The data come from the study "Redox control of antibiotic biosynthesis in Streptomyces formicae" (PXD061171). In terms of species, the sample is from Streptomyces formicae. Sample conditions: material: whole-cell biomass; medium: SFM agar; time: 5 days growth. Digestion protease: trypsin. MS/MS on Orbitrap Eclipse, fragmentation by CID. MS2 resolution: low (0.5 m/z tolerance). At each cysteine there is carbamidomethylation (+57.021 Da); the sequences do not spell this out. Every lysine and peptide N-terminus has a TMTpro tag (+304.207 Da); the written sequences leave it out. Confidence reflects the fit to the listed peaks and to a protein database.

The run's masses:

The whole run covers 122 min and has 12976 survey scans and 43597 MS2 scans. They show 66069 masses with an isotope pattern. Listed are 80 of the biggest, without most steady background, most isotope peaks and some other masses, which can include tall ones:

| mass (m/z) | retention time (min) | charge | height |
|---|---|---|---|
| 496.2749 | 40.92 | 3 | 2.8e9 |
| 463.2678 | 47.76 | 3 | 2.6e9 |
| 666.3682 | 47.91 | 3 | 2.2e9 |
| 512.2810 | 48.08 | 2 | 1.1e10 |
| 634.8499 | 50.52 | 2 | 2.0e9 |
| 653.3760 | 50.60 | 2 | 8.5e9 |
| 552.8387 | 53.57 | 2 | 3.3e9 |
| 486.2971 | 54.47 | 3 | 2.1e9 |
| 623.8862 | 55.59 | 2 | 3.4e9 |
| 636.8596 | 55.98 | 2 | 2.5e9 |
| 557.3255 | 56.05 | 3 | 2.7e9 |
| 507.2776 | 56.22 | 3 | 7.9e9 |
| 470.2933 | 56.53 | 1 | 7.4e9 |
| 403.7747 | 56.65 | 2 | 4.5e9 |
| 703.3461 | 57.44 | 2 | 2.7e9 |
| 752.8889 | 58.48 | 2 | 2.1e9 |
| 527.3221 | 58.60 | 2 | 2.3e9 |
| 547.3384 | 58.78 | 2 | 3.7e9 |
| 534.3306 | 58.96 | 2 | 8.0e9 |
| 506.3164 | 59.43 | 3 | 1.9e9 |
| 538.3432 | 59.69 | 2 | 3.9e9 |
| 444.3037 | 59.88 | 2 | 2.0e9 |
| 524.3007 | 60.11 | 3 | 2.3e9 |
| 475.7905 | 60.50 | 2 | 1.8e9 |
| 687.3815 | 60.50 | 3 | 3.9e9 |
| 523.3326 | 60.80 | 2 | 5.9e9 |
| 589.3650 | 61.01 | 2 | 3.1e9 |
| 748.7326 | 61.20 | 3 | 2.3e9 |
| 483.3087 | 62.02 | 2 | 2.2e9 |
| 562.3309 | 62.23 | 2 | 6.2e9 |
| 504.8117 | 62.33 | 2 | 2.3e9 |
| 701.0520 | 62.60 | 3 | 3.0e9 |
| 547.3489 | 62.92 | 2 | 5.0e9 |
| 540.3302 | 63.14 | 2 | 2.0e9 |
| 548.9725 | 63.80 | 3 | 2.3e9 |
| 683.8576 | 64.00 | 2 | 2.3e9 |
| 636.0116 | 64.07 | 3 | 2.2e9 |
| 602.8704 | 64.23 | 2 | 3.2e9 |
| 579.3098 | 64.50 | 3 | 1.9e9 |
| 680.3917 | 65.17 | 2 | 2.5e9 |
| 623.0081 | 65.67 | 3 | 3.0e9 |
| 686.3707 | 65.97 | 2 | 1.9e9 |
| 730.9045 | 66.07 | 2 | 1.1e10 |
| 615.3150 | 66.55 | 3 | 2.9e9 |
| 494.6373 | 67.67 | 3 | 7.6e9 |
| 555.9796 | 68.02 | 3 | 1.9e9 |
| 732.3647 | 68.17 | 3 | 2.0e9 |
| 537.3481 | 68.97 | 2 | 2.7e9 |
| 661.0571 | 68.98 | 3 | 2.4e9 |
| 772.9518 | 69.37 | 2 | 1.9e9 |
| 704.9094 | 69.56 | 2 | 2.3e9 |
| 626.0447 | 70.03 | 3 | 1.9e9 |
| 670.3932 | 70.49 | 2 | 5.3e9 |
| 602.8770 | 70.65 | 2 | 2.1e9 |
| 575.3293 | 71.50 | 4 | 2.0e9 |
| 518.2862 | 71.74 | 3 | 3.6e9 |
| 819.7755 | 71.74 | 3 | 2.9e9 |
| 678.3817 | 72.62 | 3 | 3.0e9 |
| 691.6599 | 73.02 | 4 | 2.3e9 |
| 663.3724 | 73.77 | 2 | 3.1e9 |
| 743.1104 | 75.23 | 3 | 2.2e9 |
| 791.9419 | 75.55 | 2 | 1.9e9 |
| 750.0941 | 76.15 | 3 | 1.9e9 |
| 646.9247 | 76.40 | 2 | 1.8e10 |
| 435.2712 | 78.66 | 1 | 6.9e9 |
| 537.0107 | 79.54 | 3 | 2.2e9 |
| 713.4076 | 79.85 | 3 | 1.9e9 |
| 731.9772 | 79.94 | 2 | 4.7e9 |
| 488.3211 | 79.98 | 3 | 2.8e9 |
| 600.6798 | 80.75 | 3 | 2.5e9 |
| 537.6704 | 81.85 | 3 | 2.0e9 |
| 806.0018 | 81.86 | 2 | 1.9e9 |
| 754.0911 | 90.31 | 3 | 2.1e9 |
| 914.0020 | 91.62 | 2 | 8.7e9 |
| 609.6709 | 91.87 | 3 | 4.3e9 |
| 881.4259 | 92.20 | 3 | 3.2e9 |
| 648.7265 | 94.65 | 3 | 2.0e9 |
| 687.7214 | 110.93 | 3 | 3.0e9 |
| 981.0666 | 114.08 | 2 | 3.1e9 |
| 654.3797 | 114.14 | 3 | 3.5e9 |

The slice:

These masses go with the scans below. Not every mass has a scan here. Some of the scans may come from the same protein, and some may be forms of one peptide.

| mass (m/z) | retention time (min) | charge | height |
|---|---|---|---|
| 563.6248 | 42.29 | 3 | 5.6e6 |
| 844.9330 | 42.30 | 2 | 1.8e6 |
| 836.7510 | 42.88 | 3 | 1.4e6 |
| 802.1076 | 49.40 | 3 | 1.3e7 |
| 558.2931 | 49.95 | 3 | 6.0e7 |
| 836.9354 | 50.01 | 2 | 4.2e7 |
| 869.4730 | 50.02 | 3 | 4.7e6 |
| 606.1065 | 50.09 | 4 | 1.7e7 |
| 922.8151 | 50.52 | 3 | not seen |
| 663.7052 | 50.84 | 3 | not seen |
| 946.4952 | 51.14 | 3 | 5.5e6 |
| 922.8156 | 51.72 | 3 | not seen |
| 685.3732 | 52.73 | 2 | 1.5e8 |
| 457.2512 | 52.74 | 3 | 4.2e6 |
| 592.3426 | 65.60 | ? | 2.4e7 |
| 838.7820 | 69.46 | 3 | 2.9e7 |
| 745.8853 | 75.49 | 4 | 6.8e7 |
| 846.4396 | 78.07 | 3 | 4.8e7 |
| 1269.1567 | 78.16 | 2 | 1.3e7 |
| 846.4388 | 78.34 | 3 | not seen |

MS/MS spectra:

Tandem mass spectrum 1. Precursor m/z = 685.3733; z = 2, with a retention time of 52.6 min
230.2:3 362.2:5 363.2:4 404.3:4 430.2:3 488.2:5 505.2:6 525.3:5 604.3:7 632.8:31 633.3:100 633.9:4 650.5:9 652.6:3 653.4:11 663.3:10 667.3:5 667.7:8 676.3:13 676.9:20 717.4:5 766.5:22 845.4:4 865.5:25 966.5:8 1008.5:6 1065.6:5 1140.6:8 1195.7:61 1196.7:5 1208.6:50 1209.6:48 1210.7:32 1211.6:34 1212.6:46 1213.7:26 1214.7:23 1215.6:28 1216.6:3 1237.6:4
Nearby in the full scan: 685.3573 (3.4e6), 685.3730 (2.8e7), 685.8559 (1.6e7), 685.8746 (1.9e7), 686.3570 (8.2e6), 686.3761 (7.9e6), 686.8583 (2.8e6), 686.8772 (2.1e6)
Annotation:
  404.3 y3
  505.2 y4
  604.3 y5
  717.4 y6
  845.4 y7
  1008.5 y8
  362.2 b1
  525.3 b2
  653.4 b3
  766.5 b4
  865.5 b5
  966.5 b6
  1195.7 b8
  488.2 y4-17
  676.3 parent-18(2+)
  1196.7 b8+i
Top hit: GYQIVTNDR
Posterior probability: 0.99
Protein: Alkaline phosphatase (KY5_4199c, A0A291QCJ4)

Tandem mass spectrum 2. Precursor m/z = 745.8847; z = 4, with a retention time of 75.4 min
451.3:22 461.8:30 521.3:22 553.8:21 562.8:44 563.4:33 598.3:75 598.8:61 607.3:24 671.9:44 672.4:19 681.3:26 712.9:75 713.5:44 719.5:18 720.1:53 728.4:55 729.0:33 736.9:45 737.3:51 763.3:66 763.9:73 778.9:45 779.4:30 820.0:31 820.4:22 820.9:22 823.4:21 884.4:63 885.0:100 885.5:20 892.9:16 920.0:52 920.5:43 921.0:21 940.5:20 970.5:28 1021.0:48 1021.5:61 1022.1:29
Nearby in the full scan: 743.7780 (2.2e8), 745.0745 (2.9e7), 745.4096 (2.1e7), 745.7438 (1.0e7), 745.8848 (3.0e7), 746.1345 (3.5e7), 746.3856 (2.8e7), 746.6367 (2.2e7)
Annotation:
  712.9 y14(2+)
  763.9 y15(2+)
  820.0 y16(2+)
  884.4 y17(2+)
  920.0 y18(2+)
  970.5 y19(2+)
  1021.5 y20(2+)
  681.3 y20(3+)
  940.5 b7
  778.9 b13(2+)
  823.4 b6-18
Top hit: GYATGSVTTAELTDATPAVLASHATDR
Posterior probability: 0.90
Protein: Alkaline phosphatase (KY5_4199c, A0A291QCJ4)

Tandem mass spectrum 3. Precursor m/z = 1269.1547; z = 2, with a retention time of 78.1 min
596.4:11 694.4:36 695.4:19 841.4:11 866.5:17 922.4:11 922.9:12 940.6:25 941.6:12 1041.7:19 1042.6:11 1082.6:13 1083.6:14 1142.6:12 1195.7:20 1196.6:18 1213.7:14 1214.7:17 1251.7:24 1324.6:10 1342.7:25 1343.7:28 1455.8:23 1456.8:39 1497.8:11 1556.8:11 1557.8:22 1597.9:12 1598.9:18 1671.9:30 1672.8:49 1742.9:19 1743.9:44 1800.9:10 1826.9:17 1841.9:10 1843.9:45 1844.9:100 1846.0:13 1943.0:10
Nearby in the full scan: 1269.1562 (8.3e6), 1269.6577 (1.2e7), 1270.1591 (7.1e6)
Annotation:
  694.4 y7
  866.5 y9
  1082.6 y11
  1324.6 y13
  1597.9 y16
  596.4 b3
  841.4 b6
  940.6 b7
  1041.7 b8
  1142.6 b9
  1213.7 b10
  1342.7 b11
  1455.8 b12
  1556.8 b13
  1671.9 b14
  1742.9 b15
  1843.9 b16
  922.4 b7-18
  1195.7 y12 or b10-18
  695.4 y7+i
  941.6 b7+i
  1042.6 b8+i
Top hit: GYATGSVTTAELTDATPAVLASH
Posterior probability: 0.99
Protein: Alkaline phosphatase (KY5_4199c, A0A291QCJ4)

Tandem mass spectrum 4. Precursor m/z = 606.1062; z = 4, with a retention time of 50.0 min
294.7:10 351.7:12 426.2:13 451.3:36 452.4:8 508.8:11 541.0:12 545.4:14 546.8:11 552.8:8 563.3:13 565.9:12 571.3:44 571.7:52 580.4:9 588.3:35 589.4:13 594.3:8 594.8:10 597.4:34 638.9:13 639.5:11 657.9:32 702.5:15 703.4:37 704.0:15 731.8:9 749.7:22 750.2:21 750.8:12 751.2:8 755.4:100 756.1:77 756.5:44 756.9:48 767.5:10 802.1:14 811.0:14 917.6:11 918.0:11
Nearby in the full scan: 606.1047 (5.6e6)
Annotation:
  451.3 y1
  588.3 y2
  294.7 y2(2+)
  702.5 y3
  351.7 y3(2+)
  508.8 y6(2+)
  426.2 b3(2+)
  546.8 b6(2+)
  638.9 b8(2+)
  703.4 b9(2+)
  767.5 b10(2+)
  811.0 b11(2+)
  918.0 b13(2+)
  657.9 b14(3+)
  802.1 b11-18(2+)
  452.4 y1+i
  589.4 y2+i
Top hit: KGGPGSIAEQSVNHK
Posterior probability: 0.99
Protein: Alkaline phosphatase (KY5_4199c, A0A291QCJ4)

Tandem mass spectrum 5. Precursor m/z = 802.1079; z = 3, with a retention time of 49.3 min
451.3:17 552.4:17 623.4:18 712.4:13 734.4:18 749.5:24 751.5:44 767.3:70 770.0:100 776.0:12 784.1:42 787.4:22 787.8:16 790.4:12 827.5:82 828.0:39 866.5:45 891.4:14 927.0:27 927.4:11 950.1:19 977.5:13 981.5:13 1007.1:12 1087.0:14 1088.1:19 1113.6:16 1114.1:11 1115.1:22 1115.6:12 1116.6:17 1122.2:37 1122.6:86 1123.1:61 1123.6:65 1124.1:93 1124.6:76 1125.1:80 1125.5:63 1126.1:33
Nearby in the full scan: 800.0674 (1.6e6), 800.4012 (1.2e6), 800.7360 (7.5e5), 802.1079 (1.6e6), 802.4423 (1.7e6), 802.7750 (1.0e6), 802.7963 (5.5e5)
Annotation:
  451.3 y1
  552.4 y2
  623.4 y3
  751.5 y4
  866.5 y5
  981.5 y6
  950.1 y16(2+)
  1007.1 y17(2+)
  712.4 b12(2+)
  770.0 b13(2+)
  827.5 b14(2+)
  891.4 b15(2+)
  927.0 b16(2+)
  977.5 b17(2+)
  734.4 y4-17
Top hit: SNPGRPAGTPALDDQATK
Posterior probability: 0.90
Protein: Alkaline phosphatase (KY5_4199c, A0A291QCJ4)

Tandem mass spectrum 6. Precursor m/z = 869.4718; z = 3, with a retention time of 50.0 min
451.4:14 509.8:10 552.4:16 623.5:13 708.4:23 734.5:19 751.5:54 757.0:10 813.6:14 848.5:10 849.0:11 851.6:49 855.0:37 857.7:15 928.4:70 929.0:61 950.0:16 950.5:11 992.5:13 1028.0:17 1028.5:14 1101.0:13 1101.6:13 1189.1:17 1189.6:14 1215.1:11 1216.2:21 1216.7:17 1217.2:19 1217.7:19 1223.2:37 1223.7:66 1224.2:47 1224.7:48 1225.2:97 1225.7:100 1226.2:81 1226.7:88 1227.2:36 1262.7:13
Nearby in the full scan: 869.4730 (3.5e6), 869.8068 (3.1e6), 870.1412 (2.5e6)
Relative to scan 5, the neutral mass is about 202.09 Da heavier. The peaks in common include scan 5's y1, y2, y3, y4 and y16(2+). Shifted by that mass, divided by the ion's charge: scan 5's b12(2+) to 813.6 (b14(2+) here), b14(2+) to 928.4 (b16(2+) here), b15(2+) to 992.5 (b17(2+) here), b16(2+) to 1028.0 (b18(2+) here).
Annotation:
  451.4 y1
  552.4 y2
  623.5 y3
  751.5 y4
  1262.7 y9
  950.0 y16(2+)
  1101.0 y19(2+)
  708.4 b4
  509.8 b7(2+)
  757.0 b13(2+)
  813.6 b14(2+)
  928.4 b16(2+)
  992.5 b17(2+)
  1028.0 b18(2+)
  848.5 y5-18
  734.5 y4-17 or y19(3+)
Top hit: TTSNPGRPAGTPALDDQATK
Posterior probability: 0.99
Protein: Alkaline phosphatase (KY5_4199c, A0A291QCJ4)

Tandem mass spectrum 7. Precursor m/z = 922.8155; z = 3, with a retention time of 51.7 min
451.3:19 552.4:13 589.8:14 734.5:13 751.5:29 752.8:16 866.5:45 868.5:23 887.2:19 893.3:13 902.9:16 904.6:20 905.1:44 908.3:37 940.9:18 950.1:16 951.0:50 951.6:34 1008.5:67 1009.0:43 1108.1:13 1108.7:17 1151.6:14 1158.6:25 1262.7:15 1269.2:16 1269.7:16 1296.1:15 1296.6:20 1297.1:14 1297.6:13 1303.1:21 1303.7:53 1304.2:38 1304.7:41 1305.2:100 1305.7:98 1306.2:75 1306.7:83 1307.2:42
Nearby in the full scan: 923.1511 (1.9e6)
Compared with scan 6, this peptide measures about 160.03 Da heavier. Shared peaks include scan 6's y1, y2, y4, y9 and y16(2+). Shifted by that mass, divided by the ion's charge: scan 6's b4 to 868.5 (b5 here), b7(2+) to 589.8 (b8(2+) here), b16(2+) to 1008.5 (b17(2+) here), b18(2+) to 1108.1 (b19(2+) here).
Annotation:
  451.3 y1
  552.4 y2
  751.5 y4
  866.5 y5
  1262.7 y9
  950.1 y16(2+)
  1151.6 y20(2+)
  868.5 b5
  589.8 b8(2+)
  752.8 b12(2+)
  951.0 b16(2+)
  1008.5 b17(2+)
  1108.1 b19(2+)
  1158.6 b20(2+)
  734.5 y4-17 or y19(3+)
  893.3 b15(2+) or y15-17(2+)
Top hit: CTTSNPGRPAGTPALDDQATK
Posterior probability: 0.90
Protein: Alkaline phosphatase (KY5_4199c, A0A291QCJ4)

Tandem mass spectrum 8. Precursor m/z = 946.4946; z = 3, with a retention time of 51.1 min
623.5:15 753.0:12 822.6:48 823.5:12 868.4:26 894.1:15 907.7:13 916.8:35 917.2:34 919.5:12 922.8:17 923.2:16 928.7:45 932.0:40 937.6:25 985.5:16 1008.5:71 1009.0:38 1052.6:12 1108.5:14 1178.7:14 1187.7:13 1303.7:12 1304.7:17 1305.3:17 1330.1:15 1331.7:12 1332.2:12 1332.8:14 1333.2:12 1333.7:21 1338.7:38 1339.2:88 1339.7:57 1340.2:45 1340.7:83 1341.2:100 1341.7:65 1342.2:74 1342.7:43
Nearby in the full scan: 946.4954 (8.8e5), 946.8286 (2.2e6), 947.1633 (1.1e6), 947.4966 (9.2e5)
Compared with scan 7, the neutral mass is about 71.04 Da heavier. Recurring here: that scan's b5, b12(2+) and b17(2+). Moved by the same mass, divided by the ion's charge: that scan's y2 to 623.5 (y3 here), y4 to 822.6 (y5 here), y5 to 937.6 (y6 here), y9 to 1333.7 (y10 here), y16(2+) to 985.5 (y17(2+) here).
Annotation:
  623.5 y3
  822.6 y5
  937.6 y6
  1052.6 y7
  1333.7 y10
  985.5 y17(2+)
  868.4 b5
  1178.7 b8
  753.0 b12(2+)
  1008.5 b17(2+)
  917.2 b21(3+)
  919.5 y6-18
  823.5 y5+i
Top hit: CTTSNPGRPAGTPALDDQATKA
Posterior probability: 0.90
Protein: Alkaline phosphatase (KY5_4199c, A0A291QCJ4)

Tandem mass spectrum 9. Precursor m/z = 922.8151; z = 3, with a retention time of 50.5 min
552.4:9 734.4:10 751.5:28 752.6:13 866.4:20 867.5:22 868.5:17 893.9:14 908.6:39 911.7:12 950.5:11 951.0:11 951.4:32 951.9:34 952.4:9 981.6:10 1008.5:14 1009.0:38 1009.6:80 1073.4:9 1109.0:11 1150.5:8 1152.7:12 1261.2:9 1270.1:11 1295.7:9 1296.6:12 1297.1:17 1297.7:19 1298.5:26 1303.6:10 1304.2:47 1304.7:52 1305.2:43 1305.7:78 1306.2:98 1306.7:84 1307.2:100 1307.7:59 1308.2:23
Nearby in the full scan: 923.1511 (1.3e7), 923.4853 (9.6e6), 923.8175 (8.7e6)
Same precursor as scan 7. Shared peaks include that scan's b16(2+), b17(2+), y2, y4, y5 and y16(2+).
Annotation:
  552.4 y2
  751.5 y4
  866.4 y5
  981.6 y6
  950.5 y16(2+)
  893.9 b15(2+)
  951.4 b16(2+)
  1009.0 b17(2+)
  734.4 y4-17 or y19(3+)
  752.6 y4+i
Top hit: CTTSNPGRPAGTPALDDQATK
Posterior probability: 0.90
Protein: Alkaline phosphatase (KY5_4199c, A0A291QCJ4)

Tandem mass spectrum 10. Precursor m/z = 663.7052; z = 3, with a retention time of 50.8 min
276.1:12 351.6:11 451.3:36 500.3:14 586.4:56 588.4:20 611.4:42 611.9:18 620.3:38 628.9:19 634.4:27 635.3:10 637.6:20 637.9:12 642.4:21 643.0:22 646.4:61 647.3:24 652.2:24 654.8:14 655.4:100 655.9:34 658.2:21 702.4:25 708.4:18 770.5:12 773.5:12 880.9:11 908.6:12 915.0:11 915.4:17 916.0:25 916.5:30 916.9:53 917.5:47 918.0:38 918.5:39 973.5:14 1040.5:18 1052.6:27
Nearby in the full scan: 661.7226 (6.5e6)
Against scan 4, the neutral mass is about 432.30 Da lighter. The peaks in common include scan 4's y1, y2 and y3.
Annotation:
  451.3 y1
  588.4 y2
  702.4 y3
  773.5 b6
  973.5 b8
  642.4 b5-18
Top hit: GGPGSIAEQSVNHK
Posterior probability: 0.90
Protein: Alkaline phosphatase (KY5_4199c, A0A291QCJ4)

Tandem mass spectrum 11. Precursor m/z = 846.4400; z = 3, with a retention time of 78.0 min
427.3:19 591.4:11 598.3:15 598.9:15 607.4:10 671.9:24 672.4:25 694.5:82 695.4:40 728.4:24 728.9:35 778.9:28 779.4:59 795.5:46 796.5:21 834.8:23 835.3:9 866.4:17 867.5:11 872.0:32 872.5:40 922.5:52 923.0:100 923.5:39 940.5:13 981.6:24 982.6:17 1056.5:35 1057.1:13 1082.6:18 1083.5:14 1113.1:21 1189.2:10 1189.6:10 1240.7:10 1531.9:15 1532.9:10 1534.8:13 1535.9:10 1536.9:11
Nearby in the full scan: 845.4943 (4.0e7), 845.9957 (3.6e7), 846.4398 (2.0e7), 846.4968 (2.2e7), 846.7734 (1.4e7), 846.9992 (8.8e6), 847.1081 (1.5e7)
The same neutral mass as scan 3, at another charge and at about the same time. Shared peaks include scan 3's b7, y7, y9 and y11.
Annotation:
  427.3 y4
  694.5 y7
  795.5 y8
  866.4 y9
  981.6 y10
  1082.6 y11
  598.3 y12(2+)
  940.5 b7
  607.4 b10(2+)
  671.9 b11(2+)
  728.4 b12(2+)
  778.9 b13(2+)
  872.0 b15(2+)
  923.0 b16(2+)
  1056.5 b19(2+)
  695.4 y7+i
  796.5 y8+i
  867.5 y9+i
  982.6 y10+i
  1083.5 y11+i
Top hit: GYATGSVTTAELTDATPAVLASH
Posterior probability: 0.90
Protein: Alkaline phosphatase (KY5_4199c, A0A291QCJ4)

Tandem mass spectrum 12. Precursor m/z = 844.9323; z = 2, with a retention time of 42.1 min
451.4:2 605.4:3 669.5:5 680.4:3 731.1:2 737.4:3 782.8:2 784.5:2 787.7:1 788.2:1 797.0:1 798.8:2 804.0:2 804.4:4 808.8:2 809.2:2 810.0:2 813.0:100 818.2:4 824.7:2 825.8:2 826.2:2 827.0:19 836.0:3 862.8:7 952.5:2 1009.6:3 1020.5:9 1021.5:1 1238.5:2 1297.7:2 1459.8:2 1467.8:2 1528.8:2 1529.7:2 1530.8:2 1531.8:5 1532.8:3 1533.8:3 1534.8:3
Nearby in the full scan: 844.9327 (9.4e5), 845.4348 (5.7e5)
Annotation:
  451.4 y1
  669.5 y3
  784.5 y4
  1009.6 y7
  680.4 b3
  737.4 b4
  1020.5 b7
  836.0 parent-18(2+)
  1021.5 b7+i
Top hit: SCQGPADM(+15.99)AK
Posterior probability: 0.90
Protein: Alkaline phosphatase (KY5_4199c, A0A291QCJ4)

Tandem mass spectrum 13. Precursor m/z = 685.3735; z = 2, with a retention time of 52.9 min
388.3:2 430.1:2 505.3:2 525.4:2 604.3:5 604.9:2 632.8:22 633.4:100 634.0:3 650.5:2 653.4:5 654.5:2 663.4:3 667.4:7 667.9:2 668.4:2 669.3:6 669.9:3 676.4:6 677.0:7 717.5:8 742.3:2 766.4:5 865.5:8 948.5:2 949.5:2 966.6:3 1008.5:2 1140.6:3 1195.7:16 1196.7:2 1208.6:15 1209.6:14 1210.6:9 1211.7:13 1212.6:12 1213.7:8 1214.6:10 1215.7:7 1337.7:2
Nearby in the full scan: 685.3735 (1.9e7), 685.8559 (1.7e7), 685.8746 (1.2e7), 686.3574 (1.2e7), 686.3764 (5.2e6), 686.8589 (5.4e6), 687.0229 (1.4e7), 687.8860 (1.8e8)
The same precursor as scan 1 and at about the same time. Recurring here: scan 1's b4, b5, b6, b8, y4, y5, y6 and y8.
Annotation:
  505.3 y4
  604.3 y5
  717.5 y6
  1008.5 y8
  525.4 b2
  653.4 b3
  766.4 b4
  865.5 b5
  966.6 b6
  1195.7 b8
  948.5 b6-18
  676.4 parent-18(2+)
  654.5 b3+i
  1196.7 b8+i
Top hit: GYQIVTNDR
Posterior probability: 0.99
Protein: Alkaline phosphatase (KY5_4199c, A0A291QCJ4)

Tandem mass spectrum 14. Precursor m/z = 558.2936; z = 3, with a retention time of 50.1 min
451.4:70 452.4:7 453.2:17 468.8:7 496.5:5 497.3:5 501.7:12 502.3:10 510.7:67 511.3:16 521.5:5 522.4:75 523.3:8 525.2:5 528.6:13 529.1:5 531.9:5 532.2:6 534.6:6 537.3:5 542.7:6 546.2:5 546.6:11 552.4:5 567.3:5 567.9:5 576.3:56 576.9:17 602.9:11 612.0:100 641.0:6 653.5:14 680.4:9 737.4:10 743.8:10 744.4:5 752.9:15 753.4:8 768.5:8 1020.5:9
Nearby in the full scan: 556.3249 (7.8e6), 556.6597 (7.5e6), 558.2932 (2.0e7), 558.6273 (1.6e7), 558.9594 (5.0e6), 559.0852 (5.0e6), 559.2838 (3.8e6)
Relative to scan 12, this peptide measures about 15.99 Da lighter. Recurring here: that scan's b3, b4, b7 and y1. Shifted by that mass: that scan's y3 to 653.5, y4 to 768.5.
Annotation:
  451.4 y1
  522.4 y2
  653.5 y3
  768.5 y4
  468.8 y6(2+)
  680.4 b3
  737.4 b4
  453.2 b6(2+)
  1020.5 b7
  510.7 b7(2+)
  576.3 b8(2+)
  612.0 b9(2+)
  501.7 b7-18(2+)
  567.3 b8-18(2+)
  602.9 b9-18(2+)
  452.4 y1+i
  523.3 y2+i
Top hit: SCQGPADMAK
Posterior probability: 0.99
Protein: Alkaline phosphatase (KY5_4199c, A0A291QCJ4)

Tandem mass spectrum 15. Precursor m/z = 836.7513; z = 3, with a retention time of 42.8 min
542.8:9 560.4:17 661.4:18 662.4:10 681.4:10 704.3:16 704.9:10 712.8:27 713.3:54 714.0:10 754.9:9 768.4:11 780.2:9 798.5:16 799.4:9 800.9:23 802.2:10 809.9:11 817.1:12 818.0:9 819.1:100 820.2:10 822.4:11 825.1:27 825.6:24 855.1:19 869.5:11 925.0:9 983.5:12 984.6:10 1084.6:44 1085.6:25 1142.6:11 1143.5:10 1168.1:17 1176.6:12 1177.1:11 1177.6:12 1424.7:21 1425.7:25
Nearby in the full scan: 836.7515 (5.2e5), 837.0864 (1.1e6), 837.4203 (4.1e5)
Annotation:
  560.4 y5
  661.4 y6
  798.5 y7
  1142.6 y10
  1424.7 y13
  713.3 y13(2+)
  681.4 b3
  768.4 b4
  869.5 b5
  983.5 b6
  1084.6 b7
  1168.1 b19(2+)
  662.4 y6+i
  799.4 y7+i
  984.6 b6+i
  1085.6 b7+i
  1143.5 y10+i
Top hit: VNYSTNTPGQSQEHTGTQVR
Posterior probability: 0.99
Protein: Alkaline phosphatase (KY5_4199c, A0A291QCJ4)

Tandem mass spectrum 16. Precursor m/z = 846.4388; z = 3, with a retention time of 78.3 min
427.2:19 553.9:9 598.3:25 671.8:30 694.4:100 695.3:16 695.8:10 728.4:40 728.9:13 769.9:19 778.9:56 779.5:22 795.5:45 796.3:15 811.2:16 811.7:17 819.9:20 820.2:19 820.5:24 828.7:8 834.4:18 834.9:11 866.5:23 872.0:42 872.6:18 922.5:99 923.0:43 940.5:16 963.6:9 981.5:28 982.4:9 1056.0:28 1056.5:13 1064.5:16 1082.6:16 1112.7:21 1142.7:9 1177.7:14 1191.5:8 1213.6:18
The same neutral mass as scan 3, in a different charge state and at about the same time. Shared peaks include that scan's b7, b9, b10, y7, y9 and y11.
Annotation:
  427.2 y4
  694.4 y7
  795.5 y8
  866.5 y9
  981.5 y10
  1082.6 y11
  598.3 y12(2+)
  940.5 b7
  1142.7 b9
  1213.6 b10
  671.8 b11(2+)
  728.4 b12(2+)
  778.9 b13(2+)
  872.0 b15(2+)
  1056.0 b19(2+)
  1112.7 b20(2+)
  1191.5 b22(2+)
  963.6 y10-18
  1064.5 y11-18
  769.9 b13-18(2+)
  922.5 b16(2+) or b7-18
  695.3 y7+i
  796.3 y8+i
  982.4 y10+i
Top hit: GYATGSVTTAELTDATPAVLASH
Posterior probability: 0.90
Protein: Alkaline phosphatase (KY5_4199c, A0A291QCJ4)

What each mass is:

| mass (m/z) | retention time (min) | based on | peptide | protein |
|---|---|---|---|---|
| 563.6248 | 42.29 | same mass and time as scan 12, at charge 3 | SCQGPADM(+15.99)AK | Alkaline phosphatase (A0A291QCJ4) |
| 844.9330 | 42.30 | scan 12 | SCQGPADM(+15.99)AK | Alkaline phosphatase (A0A291QCJ4) |
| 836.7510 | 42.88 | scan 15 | VNYSTNTPGQSQEHTGTQVR | Alkaline phosphatase (A0A291QCJ4) |
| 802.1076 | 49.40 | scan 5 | SNPGRPAGTPALDDQATK | Alkaline phosphatase (A0A291QCJ4) |
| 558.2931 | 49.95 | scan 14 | SCQGPADMAK | Alkaline phosphatase (A0A291QCJ4) |
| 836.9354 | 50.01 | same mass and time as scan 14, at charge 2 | SCQGPADMAK | Alkaline phosphatase (A0A291QCJ4) |
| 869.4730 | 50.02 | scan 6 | TTSNPGRPAGTPALDDQATK | Alkaline phosphatase (A0A291QCJ4) |
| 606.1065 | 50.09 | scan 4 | KGGPGSIAEQSVNHK | Alkaline phosphatase (A0A291QCJ4) |
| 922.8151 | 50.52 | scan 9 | CTTSNPGRPAGTPALDDQATK | Alkaline phosphatase (A0A291QCJ4) |
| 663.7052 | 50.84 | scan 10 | GGPGSIAEQSVNHK | Alkaline phosphatase (A0A291QCJ4) |
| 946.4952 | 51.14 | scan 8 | CTTSNPGRPAGTPALDDQATKA | Alkaline phosphatase (A0A291QCJ4) |
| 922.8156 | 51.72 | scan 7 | CTTSNPGRPAGTPALDDQATK | Alkaline phosphatase (A0A291QCJ4) |
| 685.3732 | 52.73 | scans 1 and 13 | GYQIVTNDR | Alkaline phosphatase (A0A291QCJ4) |
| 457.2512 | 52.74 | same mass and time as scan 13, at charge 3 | GYQIVTNDR | Alkaline phosphatase (A0A291QCJ4) |
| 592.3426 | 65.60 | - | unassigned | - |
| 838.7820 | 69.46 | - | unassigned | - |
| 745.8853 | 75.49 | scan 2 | GYATGSVTTAELTDATPAVLASHATDR | Alkaline phosphatase (A0A291QCJ4) |
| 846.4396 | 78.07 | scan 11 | GYATGSVTTAELTDATPAVLASH | Alkaline phosphatase (A0A291QCJ4) |
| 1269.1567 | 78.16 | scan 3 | GYATGSVTTAELTDATPAVLASH | Alkaline phosphatase (A0A291QCJ4) |
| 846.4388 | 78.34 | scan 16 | GYATGSVTTAELTDATPAVLASH | Alkaline phosphatase (A0A291QCJ4) |

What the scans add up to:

- Scans 1, 2, 3, 4, 5, 6, 7, 8, 9, 10, 11, 12, 13, 14, 15 and 16: 11 peptides of Alkaline phosphatase (KY5_4199c, A0A291QCJ4). These scans cover residues 148-184, 192-206, 240-248, 290-311 and 411-430 of its 461 residues.